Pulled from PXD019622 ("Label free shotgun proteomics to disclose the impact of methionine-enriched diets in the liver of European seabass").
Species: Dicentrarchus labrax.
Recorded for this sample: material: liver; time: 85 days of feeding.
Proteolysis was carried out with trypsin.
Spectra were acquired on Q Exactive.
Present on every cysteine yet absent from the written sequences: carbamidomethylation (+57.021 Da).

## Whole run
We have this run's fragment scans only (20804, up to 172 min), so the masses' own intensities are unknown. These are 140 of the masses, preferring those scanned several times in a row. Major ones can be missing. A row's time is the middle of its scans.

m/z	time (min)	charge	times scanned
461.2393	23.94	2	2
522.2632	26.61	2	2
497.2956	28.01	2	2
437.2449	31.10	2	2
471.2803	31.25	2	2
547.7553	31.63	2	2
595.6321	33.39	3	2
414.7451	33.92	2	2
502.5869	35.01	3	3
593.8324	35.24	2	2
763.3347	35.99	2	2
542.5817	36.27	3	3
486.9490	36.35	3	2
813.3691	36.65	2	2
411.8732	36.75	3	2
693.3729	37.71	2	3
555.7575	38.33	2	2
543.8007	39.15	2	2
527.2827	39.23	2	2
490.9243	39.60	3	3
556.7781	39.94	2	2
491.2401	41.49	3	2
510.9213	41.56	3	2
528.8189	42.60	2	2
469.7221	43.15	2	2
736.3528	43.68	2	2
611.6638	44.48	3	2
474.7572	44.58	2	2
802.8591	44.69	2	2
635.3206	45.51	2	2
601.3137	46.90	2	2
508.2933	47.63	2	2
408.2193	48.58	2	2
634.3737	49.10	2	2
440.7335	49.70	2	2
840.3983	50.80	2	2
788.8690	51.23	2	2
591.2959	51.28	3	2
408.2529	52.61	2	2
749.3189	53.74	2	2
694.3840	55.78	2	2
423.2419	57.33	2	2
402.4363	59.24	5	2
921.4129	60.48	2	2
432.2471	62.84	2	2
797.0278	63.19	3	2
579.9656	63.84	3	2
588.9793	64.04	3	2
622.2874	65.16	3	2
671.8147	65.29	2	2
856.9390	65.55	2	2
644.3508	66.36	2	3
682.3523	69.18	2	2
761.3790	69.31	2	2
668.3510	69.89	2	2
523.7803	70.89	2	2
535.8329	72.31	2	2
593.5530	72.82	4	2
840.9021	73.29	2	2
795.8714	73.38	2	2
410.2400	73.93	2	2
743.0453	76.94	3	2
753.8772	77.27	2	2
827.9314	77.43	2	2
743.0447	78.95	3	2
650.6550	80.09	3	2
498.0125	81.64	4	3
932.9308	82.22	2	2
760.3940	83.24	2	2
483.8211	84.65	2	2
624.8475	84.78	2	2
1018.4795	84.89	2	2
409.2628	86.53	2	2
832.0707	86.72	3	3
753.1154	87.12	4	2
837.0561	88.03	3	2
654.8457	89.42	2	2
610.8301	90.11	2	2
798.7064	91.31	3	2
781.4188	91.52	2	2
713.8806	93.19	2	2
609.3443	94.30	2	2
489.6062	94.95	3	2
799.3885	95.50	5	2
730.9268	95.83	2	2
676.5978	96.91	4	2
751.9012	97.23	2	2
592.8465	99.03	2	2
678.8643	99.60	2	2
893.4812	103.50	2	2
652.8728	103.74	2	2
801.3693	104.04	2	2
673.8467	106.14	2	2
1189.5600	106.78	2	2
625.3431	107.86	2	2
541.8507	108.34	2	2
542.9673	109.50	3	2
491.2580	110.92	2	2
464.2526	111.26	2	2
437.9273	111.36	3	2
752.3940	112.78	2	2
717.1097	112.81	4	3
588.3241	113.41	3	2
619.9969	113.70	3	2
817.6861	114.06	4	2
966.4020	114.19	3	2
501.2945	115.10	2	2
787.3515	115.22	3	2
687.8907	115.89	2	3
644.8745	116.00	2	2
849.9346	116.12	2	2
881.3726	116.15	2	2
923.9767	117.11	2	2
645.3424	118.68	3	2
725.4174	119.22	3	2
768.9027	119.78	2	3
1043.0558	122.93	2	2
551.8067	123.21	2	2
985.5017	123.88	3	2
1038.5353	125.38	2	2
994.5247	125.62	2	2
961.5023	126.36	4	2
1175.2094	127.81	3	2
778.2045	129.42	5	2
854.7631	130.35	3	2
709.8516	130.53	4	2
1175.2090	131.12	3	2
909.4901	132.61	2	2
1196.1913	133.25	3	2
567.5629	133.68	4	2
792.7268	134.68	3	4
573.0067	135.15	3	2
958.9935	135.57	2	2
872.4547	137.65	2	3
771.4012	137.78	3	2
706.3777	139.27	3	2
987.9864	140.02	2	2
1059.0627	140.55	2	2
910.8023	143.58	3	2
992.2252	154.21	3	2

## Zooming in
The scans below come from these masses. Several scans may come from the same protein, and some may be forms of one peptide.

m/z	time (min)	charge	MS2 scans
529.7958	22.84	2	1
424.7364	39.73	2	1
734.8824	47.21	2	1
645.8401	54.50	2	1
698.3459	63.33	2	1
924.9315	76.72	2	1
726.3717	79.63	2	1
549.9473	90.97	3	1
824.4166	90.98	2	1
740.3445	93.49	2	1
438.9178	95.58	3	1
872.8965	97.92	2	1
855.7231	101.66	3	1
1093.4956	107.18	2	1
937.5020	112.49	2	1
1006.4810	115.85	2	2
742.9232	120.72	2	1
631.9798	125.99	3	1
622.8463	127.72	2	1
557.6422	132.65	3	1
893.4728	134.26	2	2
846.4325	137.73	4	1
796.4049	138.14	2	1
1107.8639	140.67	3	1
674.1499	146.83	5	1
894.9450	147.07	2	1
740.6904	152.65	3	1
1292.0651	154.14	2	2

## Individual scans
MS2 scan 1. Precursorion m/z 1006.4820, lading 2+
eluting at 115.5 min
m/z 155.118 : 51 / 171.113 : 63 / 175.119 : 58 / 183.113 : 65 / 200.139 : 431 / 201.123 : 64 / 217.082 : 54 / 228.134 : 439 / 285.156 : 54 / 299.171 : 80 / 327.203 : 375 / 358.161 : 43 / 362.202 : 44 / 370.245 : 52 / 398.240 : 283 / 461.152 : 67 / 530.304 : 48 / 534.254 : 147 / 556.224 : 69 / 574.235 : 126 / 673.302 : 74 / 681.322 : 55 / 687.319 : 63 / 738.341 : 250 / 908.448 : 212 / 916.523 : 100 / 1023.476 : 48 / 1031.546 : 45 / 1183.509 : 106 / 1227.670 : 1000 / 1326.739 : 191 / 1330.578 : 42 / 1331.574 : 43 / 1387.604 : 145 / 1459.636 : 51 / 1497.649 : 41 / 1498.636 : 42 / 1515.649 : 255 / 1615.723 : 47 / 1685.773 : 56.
Candidates, best first:
#1 NIVAVGAGFCDGLGFGDNTK (confidence 99%)
From: Glycerol-3-phosphate dehydrogenase [NAD(+)] (LOC127376786, A0A8C4IJD5)
Identified fragments: 362.202 y3; 534.254 y5; 681.322 y6; 738.341 y7; 908.448 y9; 1023.476 y10; 1183.509 y11; 1330.578 y12; 1387.604 y13; 1515.649 y15; 1685.773 y17; 228.134 b2; 327.203 b3; 398.240 b4; 1497.649 y15-H2O; 1498.636 y15-NH3; 200.139 a2; 370.245 a4; 171.113 internal VA; 285.156 internal VGAG; 299.171 internal AVGA; 1331.574 y12 iso1

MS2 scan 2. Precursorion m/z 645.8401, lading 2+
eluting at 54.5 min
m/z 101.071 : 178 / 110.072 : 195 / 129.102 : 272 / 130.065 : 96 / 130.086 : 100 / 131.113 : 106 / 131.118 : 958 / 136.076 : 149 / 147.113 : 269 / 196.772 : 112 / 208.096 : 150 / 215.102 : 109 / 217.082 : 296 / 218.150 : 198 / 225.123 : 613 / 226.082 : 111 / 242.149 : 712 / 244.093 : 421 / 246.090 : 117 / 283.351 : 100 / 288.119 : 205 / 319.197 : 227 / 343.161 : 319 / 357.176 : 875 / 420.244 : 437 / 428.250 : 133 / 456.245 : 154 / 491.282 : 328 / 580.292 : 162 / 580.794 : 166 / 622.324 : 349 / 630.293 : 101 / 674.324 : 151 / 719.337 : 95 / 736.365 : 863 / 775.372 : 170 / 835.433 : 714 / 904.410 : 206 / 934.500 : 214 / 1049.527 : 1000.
Candidates, best first:
#1 IQDVVNMATTAK (confidence 99%)
From: Ubiquinone biosynthesis protein (coq9, A0A8C4GNW8)
Identified fragments: 147.113 y1; 218.150 y2; 319.197 y3; 420.244 y4; 491.282 y5; 622.324 y6; 736.365 y7; 835.433 y8; 934.500 y9; 1049.527 y10; 242.149 b2; 357.176 b3; 456.245 b4; 129.102 y1-H2O; 130.086 y1-NH3; 719.337 y7-NH3; 580.292 y11-H2O²⁺; 225.123 b2-NH3; 428.250 a4; 215.102 internal DV; 244.093 internal QD; 246.090 internal NM; 343.161 internal QDV; 101.071 immonium Q; 580.794 y11-H2O²⁺ iso1

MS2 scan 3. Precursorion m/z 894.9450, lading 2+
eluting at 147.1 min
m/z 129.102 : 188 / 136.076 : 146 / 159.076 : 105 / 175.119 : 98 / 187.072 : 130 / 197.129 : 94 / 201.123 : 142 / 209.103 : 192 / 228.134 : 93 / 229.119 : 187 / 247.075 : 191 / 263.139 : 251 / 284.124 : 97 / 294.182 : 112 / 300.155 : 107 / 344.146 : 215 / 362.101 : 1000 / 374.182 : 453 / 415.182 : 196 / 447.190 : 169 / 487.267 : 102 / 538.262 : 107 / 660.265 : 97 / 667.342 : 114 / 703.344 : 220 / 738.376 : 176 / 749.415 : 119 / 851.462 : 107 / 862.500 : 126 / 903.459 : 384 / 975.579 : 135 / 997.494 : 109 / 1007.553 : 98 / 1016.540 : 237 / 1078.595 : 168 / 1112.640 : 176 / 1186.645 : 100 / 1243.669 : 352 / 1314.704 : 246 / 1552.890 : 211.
Candidates, best first:
#1 MDDLAGGLISLSELHAF (confidence 99%)
From: Globin domain-containing protein (LOC127357144, A0A8P4KR17)
Identified fragments: 374.182 y3; 487.267 y4; 703.344 y6; 903.459 y8; 1016.540 y9; 1186.645 y11; 1243.669 y12; 1314.704 y13; 247.075 b2; 362.101 b3; 660.265 b7; 201.123 internal IS; 209.103 internal HA; 228.134 internal GGL; 229.119 internal DL; 300.155 internal DLA; 344.146 internal DDL; 415.182 internal DDLA

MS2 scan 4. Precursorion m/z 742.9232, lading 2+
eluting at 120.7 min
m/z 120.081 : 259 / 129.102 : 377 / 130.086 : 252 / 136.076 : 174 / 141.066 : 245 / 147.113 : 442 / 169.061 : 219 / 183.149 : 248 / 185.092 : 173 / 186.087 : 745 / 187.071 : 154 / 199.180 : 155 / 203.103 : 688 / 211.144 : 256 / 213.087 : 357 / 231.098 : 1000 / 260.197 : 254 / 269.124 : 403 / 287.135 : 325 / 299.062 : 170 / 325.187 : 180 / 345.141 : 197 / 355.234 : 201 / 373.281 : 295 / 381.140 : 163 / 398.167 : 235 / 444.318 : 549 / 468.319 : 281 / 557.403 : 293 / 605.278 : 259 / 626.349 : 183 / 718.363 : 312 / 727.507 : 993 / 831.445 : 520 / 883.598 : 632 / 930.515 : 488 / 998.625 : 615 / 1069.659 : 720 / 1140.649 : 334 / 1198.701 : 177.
Candidates, best first:
#1 ANTEADGVGIIALLK (confidence 99%)
From: ADP-sugar pyrophosphatase (nudt5, A0A8C4HKX2)
Identified fragments: 147.113 y1; 260.197 y2; 373.281 y3; 444.318 y4; 557.403 y5; 727.507 y7; 883.598 y9; 998.625 y10; 1069.659 y11; 1198.701 y12; 186.087 b2; 287.135 b3; 129.102 y1-H2O; 130.086 y1-NH3; 169.061 b2-NH3; 269.124 b3-H2O; 398.167 b4-H2O; 187.071 internal AD; 355.234 internal GIIA
Another precursor seems to contribute: TENPLVLIDEVDK, 2+, precursor 742.90. Ions: 231.098 b2; 345.141 b3; 605.278 y5; 718.363 y6; 831.445 y7; 930.515 y8; 1140.649 y10

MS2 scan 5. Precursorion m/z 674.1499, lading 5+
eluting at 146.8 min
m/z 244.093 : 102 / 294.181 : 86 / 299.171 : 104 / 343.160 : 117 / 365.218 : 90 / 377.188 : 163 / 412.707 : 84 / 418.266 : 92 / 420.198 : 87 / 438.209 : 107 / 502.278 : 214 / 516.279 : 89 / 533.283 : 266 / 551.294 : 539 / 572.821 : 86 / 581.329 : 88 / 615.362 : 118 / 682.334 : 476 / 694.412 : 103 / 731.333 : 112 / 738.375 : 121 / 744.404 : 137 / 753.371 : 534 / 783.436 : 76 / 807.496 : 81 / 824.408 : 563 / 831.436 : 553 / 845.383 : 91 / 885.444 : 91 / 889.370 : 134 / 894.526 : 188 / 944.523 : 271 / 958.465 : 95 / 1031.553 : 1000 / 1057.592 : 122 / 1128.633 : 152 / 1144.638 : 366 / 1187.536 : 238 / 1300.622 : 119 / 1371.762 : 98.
Candidates, best first:
#1 AHGATIMAAVGDAVGKMDDLAGGLISLSELHAFK (confidence 90%)
From: Globin domain-containing protein (LOC127357144, A0A8P4KR17)
Identified fragments: 294.181 y2; 365.218 y3; 502.278 y4; 615.362 y5; 744.404 y6; 831.436 y7; 944.523 y8; 1031.553 y9; 516.279 y9²⁺; 1144.638 y10; 572.821 y10²⁺; 1371.762 y13; 438.209 b5; 551.294 b6; 682.334 b7; 753.371 b8; 377.188 b8²⁺; 824.408 b9; 412.707 b9²⁺; 420.198 b5-H2O; 533.283 b6-H2O; 244.093 internal GDA; 299.171 internal AAVG; 343.160 internal AVGD

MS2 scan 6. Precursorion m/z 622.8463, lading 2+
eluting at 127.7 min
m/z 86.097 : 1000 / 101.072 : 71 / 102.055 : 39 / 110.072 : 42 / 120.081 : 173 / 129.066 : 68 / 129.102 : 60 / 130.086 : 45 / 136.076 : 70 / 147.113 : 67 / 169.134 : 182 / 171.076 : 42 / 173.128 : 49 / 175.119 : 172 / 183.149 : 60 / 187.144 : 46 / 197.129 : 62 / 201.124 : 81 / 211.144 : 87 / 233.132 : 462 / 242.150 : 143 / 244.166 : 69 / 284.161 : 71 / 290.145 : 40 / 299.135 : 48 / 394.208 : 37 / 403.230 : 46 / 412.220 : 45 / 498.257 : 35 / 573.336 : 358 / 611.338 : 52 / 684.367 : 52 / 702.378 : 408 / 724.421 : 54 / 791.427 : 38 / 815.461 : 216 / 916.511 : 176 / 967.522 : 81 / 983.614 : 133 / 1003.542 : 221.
Candidates, best first:
#1 GALSTIEGLLDR (confidence 99%)
From: Zinc finger protein ZPR1 (ZNF259, E6ZGH0)
Identified fragments: 175.119 y1; 290.145 y2; 403.230 y3; 573.336 y5; 702.378 y6; 815.461 y7; 916.511 y8; 1003.542 y9; 129.066 b2; 242.150 b3; 684.367 y6-H2O; 412.220 b5-H2O; 101.072 a2; 173.128 internal LS-CO; 201.124 internal LS; 86.097 immonium L/I; 102.055 immonium E

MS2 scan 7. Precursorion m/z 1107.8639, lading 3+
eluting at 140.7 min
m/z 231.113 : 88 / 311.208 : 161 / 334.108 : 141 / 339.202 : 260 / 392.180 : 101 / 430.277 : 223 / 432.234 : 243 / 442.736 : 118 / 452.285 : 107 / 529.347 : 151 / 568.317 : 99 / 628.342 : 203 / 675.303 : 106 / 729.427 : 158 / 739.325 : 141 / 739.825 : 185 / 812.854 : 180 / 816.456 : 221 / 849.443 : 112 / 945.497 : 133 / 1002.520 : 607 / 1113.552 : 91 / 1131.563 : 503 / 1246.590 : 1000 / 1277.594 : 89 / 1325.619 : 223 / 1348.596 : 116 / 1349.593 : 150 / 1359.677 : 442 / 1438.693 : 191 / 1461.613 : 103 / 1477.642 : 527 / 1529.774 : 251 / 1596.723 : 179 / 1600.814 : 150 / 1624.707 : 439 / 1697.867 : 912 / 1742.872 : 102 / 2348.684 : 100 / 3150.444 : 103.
Candidates, best first:
#1 QFRPPMGCCTLEFPAGLIDEGESAEVAALR (confidence 99%)
From: ADP-sugar pyrophosphatase (nudt5, A0A8C4HKX2)
Identified fragments: 430.277 y4; 529.347 y5; 729.427 y7; 816.456 y8; 945.497 y9; 1002.520 y10; 1131.563 y11; 1246.590 y12; 1359.677 y13; 1529.774 y15; 1600.814 y16; 1697.867 y17; 849.443 y17²⁺; 432.234 b3; 1348.596 b11; 1477.642 b12; 739.325 b12²⁺; 1624.707 b13; 812.854 b13²⁺; 1113.552 y11-H2O; 339.202 internal PAGL; 452.285 internal PAGLI; 739.825 b12²⁺ iso1; 1349.593 b11 iso1

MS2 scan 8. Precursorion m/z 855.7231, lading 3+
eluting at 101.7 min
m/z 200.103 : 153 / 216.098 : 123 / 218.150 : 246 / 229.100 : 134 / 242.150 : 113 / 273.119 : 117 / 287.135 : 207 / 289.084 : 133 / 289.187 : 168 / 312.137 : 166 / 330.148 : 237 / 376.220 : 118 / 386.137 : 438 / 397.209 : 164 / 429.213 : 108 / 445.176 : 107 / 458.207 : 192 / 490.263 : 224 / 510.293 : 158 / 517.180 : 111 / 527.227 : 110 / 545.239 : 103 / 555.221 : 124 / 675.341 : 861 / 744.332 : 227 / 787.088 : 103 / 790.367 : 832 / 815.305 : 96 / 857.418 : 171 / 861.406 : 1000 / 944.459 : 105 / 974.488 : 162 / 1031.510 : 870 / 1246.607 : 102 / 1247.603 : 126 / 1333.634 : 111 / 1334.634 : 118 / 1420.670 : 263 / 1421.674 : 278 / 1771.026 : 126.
Candidates, best first:
#1 [Acetyl]-MDPMTQSAQISSSQGLADGQNSAAK (confidence 99%)
From: Reticulon (rtn3, A0A8P4G0V0)
Identified fragments: 218.150 y2; 289.187 y3; 376.220 y4; 490.263 y5; 675.341 y7; 790.367 y8; 861.406 y9; 974.488 y10; 1031.510 y11; 1246.607 y13; 1333.634 y14; 1420.670 y15; 289.084 b2; 386.137 b3; 517.180 b4; 815.305 b7-H2O; 200.103 internal AQ; 216.098 internal QS; 229.100 internal PM; 242.150 internal QI; 273.119 internal SQG; 287.135 internal QSA; 312.137 internal PMT-H2O; 330.148 internal PMT; 445.176 internal DPMT; 458.207 internal PMTQ; 545.239 internal PMTQS; 1247.603 y13 iso1; 1334.634 y14 iso1; 1421.674 y15 iso1

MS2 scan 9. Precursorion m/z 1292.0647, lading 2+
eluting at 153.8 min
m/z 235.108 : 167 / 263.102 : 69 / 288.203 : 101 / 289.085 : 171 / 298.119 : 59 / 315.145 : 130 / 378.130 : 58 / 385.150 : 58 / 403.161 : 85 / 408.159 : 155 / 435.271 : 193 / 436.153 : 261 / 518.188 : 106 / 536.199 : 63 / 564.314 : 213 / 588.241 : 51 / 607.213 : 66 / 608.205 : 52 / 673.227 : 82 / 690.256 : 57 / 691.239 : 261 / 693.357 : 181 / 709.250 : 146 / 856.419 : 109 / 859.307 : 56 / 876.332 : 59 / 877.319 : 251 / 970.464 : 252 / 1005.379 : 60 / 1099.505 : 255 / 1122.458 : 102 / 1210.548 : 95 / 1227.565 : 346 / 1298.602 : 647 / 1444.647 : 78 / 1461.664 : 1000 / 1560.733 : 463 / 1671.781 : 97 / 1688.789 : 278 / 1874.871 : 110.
Candidates, best first: none found

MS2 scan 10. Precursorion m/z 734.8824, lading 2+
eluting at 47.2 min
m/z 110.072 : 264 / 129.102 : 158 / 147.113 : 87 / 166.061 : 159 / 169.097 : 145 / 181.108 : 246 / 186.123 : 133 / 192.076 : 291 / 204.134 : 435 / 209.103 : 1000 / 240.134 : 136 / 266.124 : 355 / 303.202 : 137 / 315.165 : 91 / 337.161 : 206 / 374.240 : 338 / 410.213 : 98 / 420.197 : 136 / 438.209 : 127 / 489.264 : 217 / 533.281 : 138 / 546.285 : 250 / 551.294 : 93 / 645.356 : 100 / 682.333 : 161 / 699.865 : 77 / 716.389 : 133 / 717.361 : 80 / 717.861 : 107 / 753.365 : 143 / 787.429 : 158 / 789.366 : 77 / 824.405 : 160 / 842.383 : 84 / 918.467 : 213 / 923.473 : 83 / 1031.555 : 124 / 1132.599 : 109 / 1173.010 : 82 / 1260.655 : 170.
Against scan 5, the neutral mass is about 1897.96 Da lighter. Recurring here: that scan's b5, b6, b7, b8 and b9.
Candidates, best first:
#1 AHGATIMAAVGDAVGK (confidence 99%)
From: Globin domain-containing protein (LOC127357144, A0A8P4KR17)
Identified fragments: 147.113 y1; 204.134 y2; 303.202 y3; 374.240 y4; 489.264 y5; 546.285 y6; 645.356 y7; 716.389 y8; 787.429 y9; 918.467 y10; 1031.555 y11; 1132.599 y12; 1260.655 y14; 209.103 b2; 266.124 b3; 337.161 b4; 438.209 b5; 551.294 b6; 682.333 b7; 753.365 b8; 824.405 b9; 923.473 b10; 129.102 y1-H2O; 186.123 y2-H2O; 420.197 b5-H2O; 533.281 b6-H2O; 181.108 a2; 410.213 a5; 110.072 immonium H

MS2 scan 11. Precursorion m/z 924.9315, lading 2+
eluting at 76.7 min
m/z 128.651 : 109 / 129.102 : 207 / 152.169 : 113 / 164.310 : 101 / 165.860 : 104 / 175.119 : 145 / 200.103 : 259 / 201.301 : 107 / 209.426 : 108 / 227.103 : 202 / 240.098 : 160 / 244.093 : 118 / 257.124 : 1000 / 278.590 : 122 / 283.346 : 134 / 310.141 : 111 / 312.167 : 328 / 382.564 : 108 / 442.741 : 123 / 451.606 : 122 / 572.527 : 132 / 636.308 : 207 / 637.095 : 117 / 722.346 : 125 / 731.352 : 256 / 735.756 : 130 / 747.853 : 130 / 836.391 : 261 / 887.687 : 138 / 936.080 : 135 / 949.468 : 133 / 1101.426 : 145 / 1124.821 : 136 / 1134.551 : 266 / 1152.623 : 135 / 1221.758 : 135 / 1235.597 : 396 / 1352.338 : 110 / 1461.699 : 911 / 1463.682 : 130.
Candidates, best first:
#1 AQGMPETGGALAEGFQER (confidence 99%)
From: a variant or close relative of Dynamin-type G domain-containing protein (A0A8C4FBS8)
Identified fragments: 175.119 y1; 636.308 y5; 836.391 y7; 949.468 y8; 1134.551 y11; 1235.597 y12; 1461.699 y14; 731.352 y14²⁺; 200.103 b2; 257.124 b3; 722.346 y14-H2O²⁺; 240.098 b3-NH3; 227.103 internal PE

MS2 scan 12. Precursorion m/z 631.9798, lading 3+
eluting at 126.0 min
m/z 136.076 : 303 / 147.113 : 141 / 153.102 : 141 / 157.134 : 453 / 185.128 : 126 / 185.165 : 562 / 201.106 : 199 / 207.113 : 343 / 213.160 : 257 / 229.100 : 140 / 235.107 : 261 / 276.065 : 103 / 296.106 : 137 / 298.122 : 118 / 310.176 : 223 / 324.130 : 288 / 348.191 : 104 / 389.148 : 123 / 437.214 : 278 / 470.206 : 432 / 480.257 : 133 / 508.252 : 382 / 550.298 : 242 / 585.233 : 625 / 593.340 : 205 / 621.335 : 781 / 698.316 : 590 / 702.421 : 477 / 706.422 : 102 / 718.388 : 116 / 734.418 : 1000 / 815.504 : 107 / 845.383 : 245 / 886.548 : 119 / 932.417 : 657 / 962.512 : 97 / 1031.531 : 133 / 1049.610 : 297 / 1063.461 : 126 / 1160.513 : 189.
Candidates, best first:
#1 AIADHILPMSFLDCYK (confidence 99%)
From: Programmed cell death protein 4 (pdcd4a, A0A8C4ED26)
Identified fragments: 147.113 y1; 310.176 y2; 470.206 y3; 585.233 y4; 698.316 y5; 845.383 y6; 932.417 y7; 1063.461 y8; 1160.513 y9; 185.128 b2; 508.252 b5; 621.335 b6; 734.418 b7; 962.512 b9; 1031.531 b10-H2O; 157.134 a2; 480.257 a5; 593.340 a6; 706.422 a7; 201.106 internal PM-CO; 207.113 internal SF-CO; 229.100 internal PM; 235.107 internal SF; 276.065 internal DC; 324.130 internal ADH; 348.191 internal SFL; 389.148 internal LDC; 437.214 internal IADH; 136.076 immonium Y

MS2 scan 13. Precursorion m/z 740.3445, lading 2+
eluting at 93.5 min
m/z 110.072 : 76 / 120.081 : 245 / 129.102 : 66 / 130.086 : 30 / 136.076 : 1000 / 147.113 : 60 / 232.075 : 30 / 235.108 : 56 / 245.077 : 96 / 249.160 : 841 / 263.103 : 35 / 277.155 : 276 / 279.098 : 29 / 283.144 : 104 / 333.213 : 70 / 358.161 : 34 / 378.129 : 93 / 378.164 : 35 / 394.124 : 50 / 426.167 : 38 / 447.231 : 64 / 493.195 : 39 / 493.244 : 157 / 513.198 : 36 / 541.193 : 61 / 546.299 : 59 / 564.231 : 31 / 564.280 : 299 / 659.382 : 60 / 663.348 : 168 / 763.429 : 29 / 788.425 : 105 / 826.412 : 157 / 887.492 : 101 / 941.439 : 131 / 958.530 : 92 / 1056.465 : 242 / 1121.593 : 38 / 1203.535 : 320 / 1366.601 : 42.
Candidates, best first:
#1 IYFDDYVACSVK (confidence 99%)
From: Grancalcin (gca, A0A8P4KTW0)
Identified fragments: 147.113 y1; 333.213 y3; 493.244 y4; 564.280 y5; 663.348 y6; 826.412 y7; 941.439 y8; 1056.465 y9; 1203.535 y10; 1366.601 y11; 277.155 b2; 129.102 y1-H2O; 130.086 y1-NH3; 249.160 a2; 232.075 internal AC; 235.108 internal FD-CO; 263.103 internal FD; 279.098 internal DY; 378.129 internal FDD; 378.164 internal DYV; 394.124 internal DDY; 426.167 internal YFD; 493.195 internal DDYV; 541.193 internal YFDD; 120.081 immonium F; 136.076 immonium Y

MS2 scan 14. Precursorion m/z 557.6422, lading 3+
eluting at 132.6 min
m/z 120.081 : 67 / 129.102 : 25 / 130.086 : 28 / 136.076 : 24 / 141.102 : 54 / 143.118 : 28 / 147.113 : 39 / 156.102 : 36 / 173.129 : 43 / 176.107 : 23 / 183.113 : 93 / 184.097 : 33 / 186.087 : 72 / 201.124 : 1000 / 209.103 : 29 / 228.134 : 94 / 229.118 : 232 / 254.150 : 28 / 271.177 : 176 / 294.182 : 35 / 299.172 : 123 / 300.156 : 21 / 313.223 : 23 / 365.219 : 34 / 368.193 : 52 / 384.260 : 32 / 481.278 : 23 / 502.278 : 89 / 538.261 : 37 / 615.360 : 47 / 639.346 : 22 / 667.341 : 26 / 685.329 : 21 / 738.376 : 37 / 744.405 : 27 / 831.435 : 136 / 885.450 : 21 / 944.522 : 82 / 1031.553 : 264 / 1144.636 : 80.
Compared with scan 5, the neutral mass is about 1695.81 Da lighter. Shared peaks include that scan's y3, y4, y5, y6, y7, y8, y9 and y10.
Candidates, best first:
#1 DLAGGLISLSELHAFK (confidence 99%)
From: Globin domain-containing protein (LOC127357144, A0A8P4KR17)
Identified fragments: 147.113 y1; 294.182 y2; 365.219 y3; 183.113 y3²⁺; 502.278 y4; 615.360 y5; 744.405 y6; 831.435 y7; 944.522 y8; 1031.553 y9; 1144.636 y10; 229.118 b2; 300.156 b3; 129.102 y1-H2O; 130.086 y1-NH3; 201.124 a2; 186.087 internal AGG; 209.103 internal HA; 228.134 internal GGL; 299.172 internal LAGG; 120.081 immonium F

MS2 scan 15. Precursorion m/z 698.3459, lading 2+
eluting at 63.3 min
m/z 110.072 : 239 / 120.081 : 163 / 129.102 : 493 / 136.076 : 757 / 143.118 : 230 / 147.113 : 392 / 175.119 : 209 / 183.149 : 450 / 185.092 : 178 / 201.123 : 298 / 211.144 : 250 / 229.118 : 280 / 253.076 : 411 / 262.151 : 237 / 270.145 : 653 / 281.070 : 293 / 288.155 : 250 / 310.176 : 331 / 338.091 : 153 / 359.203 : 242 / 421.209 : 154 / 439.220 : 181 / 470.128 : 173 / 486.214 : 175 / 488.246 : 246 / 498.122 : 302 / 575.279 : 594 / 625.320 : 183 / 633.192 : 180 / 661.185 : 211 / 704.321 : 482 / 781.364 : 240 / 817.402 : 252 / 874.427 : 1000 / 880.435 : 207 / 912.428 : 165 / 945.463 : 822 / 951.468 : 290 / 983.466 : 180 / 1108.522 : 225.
Candidates, best first:
#1 SSLYAGLESPESR (confidence 90%)
From: Calcium-transporting ATPase (LOC127372151, A0A8C4IF99)
Identified fragments: 175.119 y1; 262.151 y2; 488.246 y4; 575.279 y5; 704.321 y6; 817.402 y7; 874.427 y8; 945.463 y9; 1108.522 y10; 288.155 b3; 270.145 b3-H2O; 185.092 internal SP; 201.123 internal SL; 136.076 immonium Y
Another precursor seems to contribute: GITTAAVCVYPSR, 2+, precursor 697.86. Ions: 359.203 y3; 781.364 y6; 880.435 y7; 951.468 y8

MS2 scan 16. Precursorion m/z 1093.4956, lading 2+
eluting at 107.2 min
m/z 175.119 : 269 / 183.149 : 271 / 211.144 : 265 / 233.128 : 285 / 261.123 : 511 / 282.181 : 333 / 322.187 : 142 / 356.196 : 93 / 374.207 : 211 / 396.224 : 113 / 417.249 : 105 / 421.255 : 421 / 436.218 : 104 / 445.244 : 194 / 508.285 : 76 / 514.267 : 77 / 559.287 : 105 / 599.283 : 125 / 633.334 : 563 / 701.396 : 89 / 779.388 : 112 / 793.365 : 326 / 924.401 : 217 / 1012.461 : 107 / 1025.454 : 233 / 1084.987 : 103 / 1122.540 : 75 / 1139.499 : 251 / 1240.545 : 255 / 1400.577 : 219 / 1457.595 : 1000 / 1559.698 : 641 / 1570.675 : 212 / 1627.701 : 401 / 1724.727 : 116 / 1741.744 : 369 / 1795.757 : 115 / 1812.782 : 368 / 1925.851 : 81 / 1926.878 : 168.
Candidates, best first:
#1 YPIANGLGCTNTMCPDVFR (confidence 99%)
From: Alanine--glyoxylate aminotransferase 2, mitochondrial (LOC127370292, A0A8C4HAX1)
Identified fragments: 175.119 y1; 322.187 y2; 421.255 y3; 633.334 y5; 793.365 y6; 924.401 y7; 1025.454 y8; 1139.499 y9; 1240.545 y10; 1400.577 y11; 1457.595 y12; 1570.675 y13; 1627.701 y14; 1741.744 y15; 1812.782 y16; 1925.851 y17; 261.123 b2; 374.207 b3; 445.244 b4; 559.287 b5; 1724.727 y15-NH3; 1795.757 y16-NH3; 356.196 b3-H2O; 599.283 b6-NH3; 233.128 a2; 417.249 a4; 1084.987 p-NH3²⁺; 183.149 internal PI-CO; 211.144 internal PI; 282.181 internal PIA; 396.224 internal PIAN

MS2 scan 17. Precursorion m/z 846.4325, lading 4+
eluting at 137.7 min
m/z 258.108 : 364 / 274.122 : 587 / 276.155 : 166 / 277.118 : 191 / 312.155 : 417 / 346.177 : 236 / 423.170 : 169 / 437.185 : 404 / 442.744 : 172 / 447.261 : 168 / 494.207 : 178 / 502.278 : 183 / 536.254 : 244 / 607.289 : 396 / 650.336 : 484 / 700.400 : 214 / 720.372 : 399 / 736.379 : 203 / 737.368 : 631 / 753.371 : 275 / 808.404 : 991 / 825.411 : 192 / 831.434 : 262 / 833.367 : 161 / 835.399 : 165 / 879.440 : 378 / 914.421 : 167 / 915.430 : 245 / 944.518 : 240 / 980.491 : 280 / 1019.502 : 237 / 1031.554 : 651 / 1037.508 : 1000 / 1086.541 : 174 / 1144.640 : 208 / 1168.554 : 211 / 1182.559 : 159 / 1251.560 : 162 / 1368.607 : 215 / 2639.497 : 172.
Relative to scan 5, this peptide measures about 15.99 Da heavier. The peaks in common include that scan's b8, y4, y7, y8, y9 and y10.
Candidates, best first:
#1 AHGATIMAAVGDAVGKM[Oxidation]DDLAGGLISLSELHAFK (confidence 65%)
#2 AHGATIM[Oxidation]AAVGDAVGKMDDLAGGLISLSELHAFK (confidence 25%)
The fragments leave the site open.
From: Globin domain-containing protein (LOC127357144, A0A8P4KR17)
Identified fragments for the first candidate: 502.278 y4; 831.434 y7; 944.518 y8; 1031.554 y9; 1144.640 y10; 276.155 b6²⁺; 753.371 b8; 980.491 b11; 914.421 b19²⁺

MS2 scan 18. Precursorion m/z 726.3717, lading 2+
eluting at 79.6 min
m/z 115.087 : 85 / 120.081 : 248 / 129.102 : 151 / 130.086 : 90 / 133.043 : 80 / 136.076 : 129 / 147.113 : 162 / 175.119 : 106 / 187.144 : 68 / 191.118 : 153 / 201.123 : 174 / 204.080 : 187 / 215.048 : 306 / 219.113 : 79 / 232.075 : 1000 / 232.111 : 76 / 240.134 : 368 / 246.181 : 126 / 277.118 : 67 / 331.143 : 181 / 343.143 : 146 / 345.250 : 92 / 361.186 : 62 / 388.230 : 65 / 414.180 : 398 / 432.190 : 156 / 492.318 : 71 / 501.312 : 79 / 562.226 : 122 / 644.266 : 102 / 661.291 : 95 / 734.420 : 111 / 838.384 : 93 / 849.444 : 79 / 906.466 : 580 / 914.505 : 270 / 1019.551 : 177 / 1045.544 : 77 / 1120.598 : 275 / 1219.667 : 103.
Candidates, best first:
#1 AFSTMGEQVINVR (confidence 90%)
From: tRNA selenocysteine 1-associated protein 1 (LOC127372021, A0A8P4KSM6)
Identified fragments: 175.119 y1; 388.230 y3; 501.312 y4; 914.505 y8; 1045.544 y9; 219.113 b2; 191.118 a2; 120.081 immonium F
Another precursor seems to contribute: ACVTIGDQNFVVK, 2+, precursor 725.87. Ions: 147.113 y1; 232.075 b2; 246.181 y2; 331.143 b3; 345.250 y3; 432.190 b4; 492.318 y4; 734.420 y6; 849.444 y7; 906.466 y8; 1019.551 y9; 1120.598 y10; 1219.667 y11

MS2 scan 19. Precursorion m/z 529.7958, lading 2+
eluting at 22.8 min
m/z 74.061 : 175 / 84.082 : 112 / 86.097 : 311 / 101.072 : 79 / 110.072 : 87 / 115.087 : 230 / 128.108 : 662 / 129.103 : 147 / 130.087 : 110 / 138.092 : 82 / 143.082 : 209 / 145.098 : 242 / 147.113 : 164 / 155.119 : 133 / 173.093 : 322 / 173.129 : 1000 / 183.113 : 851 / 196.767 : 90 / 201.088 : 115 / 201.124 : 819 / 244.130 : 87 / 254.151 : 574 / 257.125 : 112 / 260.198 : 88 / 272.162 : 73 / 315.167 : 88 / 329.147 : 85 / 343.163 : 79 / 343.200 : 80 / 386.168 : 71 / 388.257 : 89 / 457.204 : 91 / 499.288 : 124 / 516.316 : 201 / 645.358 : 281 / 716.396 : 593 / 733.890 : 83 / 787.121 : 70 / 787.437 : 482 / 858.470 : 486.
Candidates, best first:
#1 VTAAAEQQLK (confidence 99%)
From: Alanine--glyoxylate aminotransferase 2, mitochondrial (LOC127370292, A0A8C4HAX1)
Identified fragments: 147.113 y1; 260.198 y2; 388.257 y3; 516.316 y4; 645.358 y5; 716.396 y6; 787.437 y7; 858.470 y8; 201.124 b2; 272.162 b3; 343.200 b4; 129.103 y1-H2O; 130.087 y1-NH3; 499.288 y4-NH3; 183.113 b2-H2O; 254.151 b3-H2O; 173.129 a2; 115.087 internal AA-CO; 143.082 internal AA; 145.098 internal TA-CO; 173.093 internal TA; 201.088 internal AE; 244.130 internal TAA; 257.125 internal QQ; 315.167 internal TAAA; 329.147 internal AEQ; 343.163 internal AAAE; 386.168 internal EQQ; 457.204 internal AEQQ; 74.061 immonium T; 84.082 immonium K-NH3; 86.097 immonium L/I; 101.072 immonium Q

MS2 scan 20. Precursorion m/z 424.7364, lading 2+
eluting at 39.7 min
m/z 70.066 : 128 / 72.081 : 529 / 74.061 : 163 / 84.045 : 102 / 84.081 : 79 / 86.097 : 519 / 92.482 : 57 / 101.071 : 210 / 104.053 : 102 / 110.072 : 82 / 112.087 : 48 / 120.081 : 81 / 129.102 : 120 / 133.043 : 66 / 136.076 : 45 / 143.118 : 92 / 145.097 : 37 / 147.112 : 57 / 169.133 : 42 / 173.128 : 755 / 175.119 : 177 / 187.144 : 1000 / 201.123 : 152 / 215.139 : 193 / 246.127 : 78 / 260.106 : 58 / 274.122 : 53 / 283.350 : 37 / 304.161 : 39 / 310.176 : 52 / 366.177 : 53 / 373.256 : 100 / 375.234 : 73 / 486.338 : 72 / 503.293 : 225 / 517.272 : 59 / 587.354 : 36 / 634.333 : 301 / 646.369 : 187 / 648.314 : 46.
Candidates, best first:
#1 TLMQSIR (confidence 95%)
From: Si:ch73-334d15.1 (LOC127373457, A0A8C4ET90)
Identified fragments: 175.119 y1; 375.234 y3; 503.293 y4; 634.333 y5; 215.139 b2; 74.061 a1; 187.144 a2; 173.128 internal SI-CO; 201.123 internal SI; 260.106 internal MQ; 84.045 immonium Q-NH3; 86.097 immonium L/I; 101.071 immonium Q; 104.053 immonium M; 112.087 immonium R-NH3

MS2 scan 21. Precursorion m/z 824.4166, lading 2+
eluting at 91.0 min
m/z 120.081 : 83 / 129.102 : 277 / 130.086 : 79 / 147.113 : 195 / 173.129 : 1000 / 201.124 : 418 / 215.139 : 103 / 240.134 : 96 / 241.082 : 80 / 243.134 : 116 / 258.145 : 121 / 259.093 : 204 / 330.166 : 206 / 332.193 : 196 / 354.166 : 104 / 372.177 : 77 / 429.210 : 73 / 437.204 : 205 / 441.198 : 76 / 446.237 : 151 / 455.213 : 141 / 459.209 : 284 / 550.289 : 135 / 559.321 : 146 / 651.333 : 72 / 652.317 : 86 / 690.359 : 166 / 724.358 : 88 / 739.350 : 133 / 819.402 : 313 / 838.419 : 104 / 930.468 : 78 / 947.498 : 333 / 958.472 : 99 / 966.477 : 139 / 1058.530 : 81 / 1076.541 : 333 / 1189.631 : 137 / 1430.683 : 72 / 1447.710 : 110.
Candidates, best first:
#1 SIEELEKEMLNGQK (confidence 99%)
From: Glycerol-3-phosphate dehydrogenase [NAD(+)] (LOC127376786, A0A8C4IJD5)
Identified fragments: 147.113 y1; 332.193 y3; 446.237 y4; 559.321 y5; 690.359 y6; 819.402 y7; 947.498 y8; 1076.541 y9; 1189.631 y10; 1447.710 y12; 724.358 y12²⁺; 201.124 b2; 330.166 b3; 459.209 b4; 958.472 b8; 129.102 y1-H2O; 130.086 y1-NH3; 258.145 y2-NH3; 429.210 y4-NH3; 930.468 y8-NH3; 1058.530 y9-H2O; 1430.683 y12-NH3; 441.198 b4-H2O; 173.129 a2; 215.139 internal IE-CO; 241.082 internal EE-H2O; 243.134 internal IE; 259.093 internal EE; 354.166 internal IEE-H2O; 372.177 internal IEE

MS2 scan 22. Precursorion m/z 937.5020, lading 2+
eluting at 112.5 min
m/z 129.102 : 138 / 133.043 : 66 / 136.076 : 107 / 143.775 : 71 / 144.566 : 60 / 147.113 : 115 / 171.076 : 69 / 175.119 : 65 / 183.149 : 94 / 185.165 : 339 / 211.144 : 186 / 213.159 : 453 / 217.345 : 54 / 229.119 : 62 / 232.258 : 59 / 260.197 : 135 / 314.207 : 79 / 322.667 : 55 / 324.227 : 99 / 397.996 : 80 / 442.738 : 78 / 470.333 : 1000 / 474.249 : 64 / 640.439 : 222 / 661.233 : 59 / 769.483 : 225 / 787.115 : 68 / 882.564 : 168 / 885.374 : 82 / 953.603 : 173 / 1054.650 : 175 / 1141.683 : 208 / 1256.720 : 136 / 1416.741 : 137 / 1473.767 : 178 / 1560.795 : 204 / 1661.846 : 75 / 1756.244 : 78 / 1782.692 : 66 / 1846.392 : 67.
Candidates, best first:
#1 VLTSGCDSTALEGLPLIK (confidence 99%)
From: Copper homeostasis protein cutC homolog (cutc, A0A8C4ERN6)
Identified fragments: 147.113 y1; 260.197 y2; 470.333 y4; 640.439 y6; 769.483 y7; 882.564 y8; 953.603 y9; 1054.650 y10; 1141.683 y11; 1256.720 y12; 1416.741 y13; 1473.767 y14; 1560.795 y15; 1661.846 y16; 213.159 b2; 314.207 b3; 129.102 y1-H2O; 185.165 a2; 183.149 internal LP-CO; 211.144 internal LP; 324.227 internal LPL; 133.043 immonium C(cam)

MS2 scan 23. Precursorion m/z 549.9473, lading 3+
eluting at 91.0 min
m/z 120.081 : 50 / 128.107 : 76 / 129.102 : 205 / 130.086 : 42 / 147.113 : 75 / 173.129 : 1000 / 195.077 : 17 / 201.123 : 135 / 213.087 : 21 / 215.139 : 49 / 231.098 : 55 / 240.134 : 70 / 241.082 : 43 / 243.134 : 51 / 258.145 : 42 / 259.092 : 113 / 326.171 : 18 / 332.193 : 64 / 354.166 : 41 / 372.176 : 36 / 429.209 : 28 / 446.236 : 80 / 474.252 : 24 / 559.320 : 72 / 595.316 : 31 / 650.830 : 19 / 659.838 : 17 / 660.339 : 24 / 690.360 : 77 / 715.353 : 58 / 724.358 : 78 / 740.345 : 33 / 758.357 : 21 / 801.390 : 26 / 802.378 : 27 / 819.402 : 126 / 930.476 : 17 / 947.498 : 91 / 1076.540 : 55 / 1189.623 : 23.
The same neutral mass as scan 21, at another charge and at about the same time. Shared peaks include that scan's y4, y5, y6, y7, y8, y9, y10 and y12²⁺.
Candidates, best first:
#1 SIEELEKEMLNGQK (confidence 99%)
From: Glycerol-3-phosphate dehydrogenase [NAD(+)] (LOC127376786, A0A8C4IJD5)
Identified fragments: 147.113 y1; 332.193 y3; 446.236 y4; 559.320 y5; 690.360 y6; 819.402 y7; 947.498 y8; 474.252 y8²⁺; 1076.540 y9; 1189.623 y10; 595.316 y10²⁺; 659.838 y11²⁺; 724.358 y12²⁺; 201.123 b2; 129.102 y1-H2O; 130.086 y1-NH3; 258.145 y2-NH3; 429.209 y4-NH3; 801.390 y7-H2O; 802.378 y7-NH3; 930.476 y8-NH3; 650.830 y11-H2O²⁺; 715.353 y12-H2O²⁺; 173.129 a2; 215.139 internal IE-CO; 231.098 internal EE-CO; 241.082 internal EE-H2O; 243.134 internal IE; 259.092 internal EE; 354.166 internal IEE-H2O; 372.176 internal IEE; 660.339 y11²⁺ iso1

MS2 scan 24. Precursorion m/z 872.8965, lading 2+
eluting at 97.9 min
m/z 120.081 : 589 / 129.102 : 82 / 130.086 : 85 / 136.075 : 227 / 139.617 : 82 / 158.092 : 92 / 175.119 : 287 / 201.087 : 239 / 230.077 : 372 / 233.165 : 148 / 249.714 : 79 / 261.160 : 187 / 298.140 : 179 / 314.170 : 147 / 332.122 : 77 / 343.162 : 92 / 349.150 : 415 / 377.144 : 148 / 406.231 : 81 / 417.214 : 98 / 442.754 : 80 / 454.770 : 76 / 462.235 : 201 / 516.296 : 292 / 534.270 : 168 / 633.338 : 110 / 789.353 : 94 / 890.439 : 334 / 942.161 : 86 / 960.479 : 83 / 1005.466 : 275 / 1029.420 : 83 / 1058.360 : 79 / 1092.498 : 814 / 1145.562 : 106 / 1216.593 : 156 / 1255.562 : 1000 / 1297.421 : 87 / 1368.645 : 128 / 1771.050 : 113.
Candidates, best first:
#1 GGDFLYSDQEVEVMR (confidence 99%)
From: Copper homeostasis protein cutC homolog (cutc, A0A8C4ERN6)
Identified fragments: 175.119 y1; 534.270 y4; 633.338 y5; 890.439 y7; 1005.466 y8; 1092.498 y9; 1255.562 y10; 1368.645 y11; 230.077 b3; 377.144 b4; 158.092 y1-NH3; 349.150 a4; 233.165 internal FL-CO; 261.160 internal FL; 120.081 immonium F; 136.075 immonium Y

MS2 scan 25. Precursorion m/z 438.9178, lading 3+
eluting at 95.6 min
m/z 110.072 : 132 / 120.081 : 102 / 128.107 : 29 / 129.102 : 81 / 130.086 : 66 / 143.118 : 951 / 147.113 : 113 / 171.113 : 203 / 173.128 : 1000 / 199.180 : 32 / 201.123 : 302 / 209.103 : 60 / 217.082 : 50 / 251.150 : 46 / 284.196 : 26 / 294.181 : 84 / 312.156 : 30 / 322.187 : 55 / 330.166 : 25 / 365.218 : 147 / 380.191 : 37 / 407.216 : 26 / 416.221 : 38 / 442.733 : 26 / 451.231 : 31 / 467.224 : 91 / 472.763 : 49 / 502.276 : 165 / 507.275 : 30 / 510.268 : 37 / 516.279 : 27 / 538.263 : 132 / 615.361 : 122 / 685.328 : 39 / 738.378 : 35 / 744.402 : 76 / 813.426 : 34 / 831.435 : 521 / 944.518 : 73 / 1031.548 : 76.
Compared with scan 14, the neutral mass is about 356.17 Da lighter. Shared peaks include scan 14's y2, y3, y4, y5, y6, y7, y8 and y9.
Candidates, best first:
#1 GLISLSELHAFK (confidence 99%)
From: Globin domain-containing protein (LOC127357144, A0A8P4KR17)
Identified fragments: 147.113 y1; 294.181 y2; 365.218 y3; 502.276 y4; 615.361 y5; 744.402 y6; 831.435 y7; 416.221 y7²⁺; 944.518 y8; 472.763 y8²⁺; 1031.548 y9; 516.279 y9²⁺; 171.113 b2; 284.196 b3; 129.102 y1-H2O; 130.086 y1-NH3; 813.426 y7-H2O; 407.216 y7-H2O²⁺; 507.275 y9-H2O²⁺; 143.118 a2; 173.128 internal IS-CO; 201.123 internal IS; 209.103 internal HA; 217.082 internal SE; 251.150 internal LH; 312.156 internal LSE-H2O; 322.187 internal LHA; 330.166 internal LSE; 380.191 internal ELH; 451.231 internal ELHA; 467.224 internal SELH; 110.072 immonium H; 120.081 immonium F

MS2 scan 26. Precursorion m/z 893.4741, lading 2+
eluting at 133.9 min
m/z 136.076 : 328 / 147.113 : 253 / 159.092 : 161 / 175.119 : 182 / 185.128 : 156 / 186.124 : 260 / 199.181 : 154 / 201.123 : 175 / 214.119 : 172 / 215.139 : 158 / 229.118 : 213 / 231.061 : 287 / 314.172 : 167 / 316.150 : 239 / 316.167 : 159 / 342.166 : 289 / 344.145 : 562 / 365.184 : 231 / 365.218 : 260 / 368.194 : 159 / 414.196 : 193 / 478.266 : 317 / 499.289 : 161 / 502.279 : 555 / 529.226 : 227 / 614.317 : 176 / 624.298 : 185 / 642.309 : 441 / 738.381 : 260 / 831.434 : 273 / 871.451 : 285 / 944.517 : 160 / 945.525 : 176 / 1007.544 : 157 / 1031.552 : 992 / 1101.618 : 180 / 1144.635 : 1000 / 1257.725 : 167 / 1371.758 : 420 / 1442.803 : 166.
Compared with scan 14, this peptide measures about 115.03 Da heavier. Recurring here: scan 14's y1, y3, y4, y7, y8, y9 and y10. Moved by the same mass: that scan's b2 to 344.145 (b3 here).
Candidates, best first:
#1 DDLAGGLISLSELHAFK (confidence 99%)
From: Globin domain-containing protein (LOC127357144, A0A8P4KR17)
Identified fragments: 147.113 y1; 365.218 y3; 502.279 y4; 831.434 y7; 944.517 y8; 1031.552 y9; 1144.635 y10; 1257.725 y11; 1371.758 y13; 1442.803 y14; 231.061 b2; 344.145 b3; 529.226 b6; 642.309 b7; 624.298 b7-H2O; 316.150 a3; 614.317 a7; 185.128 internal LA; 201.123 internal IS; 229.118 internal DL; 945.525 y8 iso1

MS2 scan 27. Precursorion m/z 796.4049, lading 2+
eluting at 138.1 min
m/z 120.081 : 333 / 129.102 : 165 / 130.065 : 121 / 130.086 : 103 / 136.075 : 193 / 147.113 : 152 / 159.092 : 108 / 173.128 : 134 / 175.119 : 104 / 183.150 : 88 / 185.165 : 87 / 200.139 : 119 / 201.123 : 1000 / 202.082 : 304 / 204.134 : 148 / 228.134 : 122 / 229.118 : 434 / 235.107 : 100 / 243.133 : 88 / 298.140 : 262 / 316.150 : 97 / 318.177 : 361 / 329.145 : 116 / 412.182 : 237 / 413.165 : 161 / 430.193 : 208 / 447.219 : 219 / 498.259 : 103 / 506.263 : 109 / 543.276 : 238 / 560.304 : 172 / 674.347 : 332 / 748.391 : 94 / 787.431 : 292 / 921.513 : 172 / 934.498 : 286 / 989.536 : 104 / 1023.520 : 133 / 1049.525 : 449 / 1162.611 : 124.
Candidates, best first:
#1 DLSNLDFLNLENGK (confidence 99%)
From: Insulin-like growth factor binding protein, acid labile subunit (A0A8C4ISS9)
Identified fragments: 147.113 y1; 204.134 y2; 318.177 y3; 447.219 y4; 560.304 y5; 674.347 y6; 787.431 y7; 934.498 y8; 1049.525 y9; 1162.611 y10; 229.118 b2; 316.150 b3; 430.193 b4; 543.276 b5; 129.102 y1-H2O; 130.086 y1-NH3; 298.140 b3-H2O; 412.182 b4-H2O; 413.165 b4-NH3; 201.123 a2; 200.139 internal NL-CO; 202.082 internal SN; 228.134 internal NL; 243.133 internal LE; 120.081 immonium F

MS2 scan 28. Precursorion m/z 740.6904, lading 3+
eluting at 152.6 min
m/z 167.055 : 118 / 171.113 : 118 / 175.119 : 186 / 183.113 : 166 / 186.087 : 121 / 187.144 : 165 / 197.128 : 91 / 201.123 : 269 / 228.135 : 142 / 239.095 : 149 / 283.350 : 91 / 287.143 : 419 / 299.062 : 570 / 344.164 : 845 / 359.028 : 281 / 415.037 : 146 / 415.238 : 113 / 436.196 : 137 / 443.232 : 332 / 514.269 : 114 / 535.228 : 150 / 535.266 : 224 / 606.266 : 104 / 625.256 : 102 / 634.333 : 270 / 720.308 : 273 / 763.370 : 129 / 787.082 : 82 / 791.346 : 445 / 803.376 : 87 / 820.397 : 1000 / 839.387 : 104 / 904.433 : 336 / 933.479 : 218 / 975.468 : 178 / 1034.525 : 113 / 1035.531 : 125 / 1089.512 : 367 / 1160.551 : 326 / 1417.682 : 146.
Candidates, best first:
#1 [Acetyl]-MLGVAGMTGSIANALANAACER (confidence 99%)
From: LIM domain-containing protein (lims1, A0A8P4GUK4)
Identified fragments: 175.119 y1; 535.228 y4; 606.266 y5; 720.308 y6; 791.346 y7; 904.433 y8; 975.468 y9; 1089.512 y10; 1160.551 y11; 1417.682 y14; 287.143 b2; 344.164 b3; 443.232 b4; 514.269 b5; 803.376 b8; 415.238 a4; 171.113 internal LG; 183.113 internal SI-H2O; 186.087 internal AN; 201.123 internal SI; 228.135 internal GVA

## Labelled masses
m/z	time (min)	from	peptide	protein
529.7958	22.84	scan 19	VTAAAEQQLK	Alanine--glyoxylate aminotransferase 2, mitochondrial (A0A8C4HAX1)
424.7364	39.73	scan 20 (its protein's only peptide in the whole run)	TLMQSIR	Si:ch73-334d15.1 (A0A8C4ET90) (rests on one peptide)
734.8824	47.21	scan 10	AHGATIMAAVGDAVGK	Globin domain-containing protein (A0A8P4KR17)
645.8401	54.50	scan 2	IQDVVNMATTAK	coq9
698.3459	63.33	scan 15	SSLYAGLESPESR	Calcium-transporting ATPase (A0A8C4IF99)
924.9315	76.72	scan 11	AQGMPETGGALAEGFQER	a variant or close relative of Dynamin-type G domain-containing protein (A0A8C4FBS8)
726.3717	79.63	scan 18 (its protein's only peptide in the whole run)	AFSTMGEQVINVR	tRNA selenocysteine 1-associated protein 1 (A0A8P4KSM6) (rests on one peptide)
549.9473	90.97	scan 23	SIEELEKEMLNGQK	Glycerol-3-phosphate dehydrogenase [NAD(+)] (A0A8C4IJD5)
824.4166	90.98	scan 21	SIEELEKEMLNGQK	Glycerol-3-phosphate dehydrogenase [NAD(+)] (A0A8C4IJD5)
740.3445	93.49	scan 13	IYFDDYVACSVK	gca
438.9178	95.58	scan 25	GLISLSELHAFK	Globin domain-containing protein (A0A8P4KR17)
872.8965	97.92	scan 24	GGDFLYSDQEVEVMR	cutc
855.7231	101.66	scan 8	[Acetyl]-MDPMTQSAQISSSQGLADGQNSAAK	rtn3
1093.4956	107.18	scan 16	YPIANGLGCTNTMCPDVFR	Alanine--glyoxylate aminotransferase 2, mitochondrial (A0A8C4HAX1)
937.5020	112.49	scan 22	VLTSGCDSTALEGLPLIK	cutc
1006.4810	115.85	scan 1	NIVAVGAGFCDGLGFGDNTK	Glycerol-3-phosphate dehydrogenase [NAD(+)] (A0A8C4IJD5)
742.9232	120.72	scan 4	ANTEADGVGIIALLK	nudt5
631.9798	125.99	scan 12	AIADHILPMSFLDCYK	pdcd4a
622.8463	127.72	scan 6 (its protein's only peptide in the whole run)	GALSTIEGLLDR	ZNF259 (rests on one peptide)
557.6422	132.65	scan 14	DLAGGLISLSELHAFK	Globin domain-containing protein (A0A8P4KR17)
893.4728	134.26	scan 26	DDLAGGLISLSELHAFK	Globin domain-containing protein (A0A8P4KR17)
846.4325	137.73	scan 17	AHGATIMAAVGDAVGKM[Oxidation]DDLAGGLISLSELHAFK (site uncertain)	Globin domain-containing protein (A0A8P4KR17)
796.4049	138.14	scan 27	DLSNLDFLNLENGK	Insulin-like growth factor binding protein, acid labile subunit (A0A8C4ISS9)
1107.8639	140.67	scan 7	QFRPPMGCCTLEFPAGLIDEGESAEVAALR	nudt5
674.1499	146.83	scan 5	AHGATIMAAVGDAVGKMDDLAGGLISLSELHAFK	Globin domain-containing protein (A0A8P4KR17)
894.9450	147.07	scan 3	MDDLAGGLISLSELHAF	Globin domain-containing protein (A0A8P4KR17)
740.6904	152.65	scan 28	[Acetyl]-MLGVAGMTGSIANALANAACER	lims1
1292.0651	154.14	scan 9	unlabelled	-

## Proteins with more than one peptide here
- Scans 1, 21 and 23: 2 peptides of Glycerol-3-phosphate dehydrogenase [NAD(+)] (LOC127376786, A0A8C4IJD5). These scans cover residues 217-236 and 296-309 of its 362 residues.
- Scans 3, 5, 10, 14, 17, 25 and 26: 6 peptides of Globin domain-containing protein (LOC127357144, A0A8P4KR17). These scans cover residues 73-106 of its 157 residues.
- Scans 4 and 7: 2 peptides of ADP-sugar pyrophosphatase (nudt5, A0A8C4HKX2). These scans cover residues 56-70 and 83-112 of its 220 residues.
- Scans 16 and 19: 2 peptides of Alanine--glyoxylate aminotransferase 2, mitochondrial (LOC127370292, A0A8C4HAX1). These scans cover residues 128-137 and 220-238 of its 516 residues.
- Scans 22 and 24: 2 peptides of Copper homeostasis protein cutC homolog (cutc, A0A8C4ERN6). These scans cover residues 78-92 and 161-178 of its 264 residues.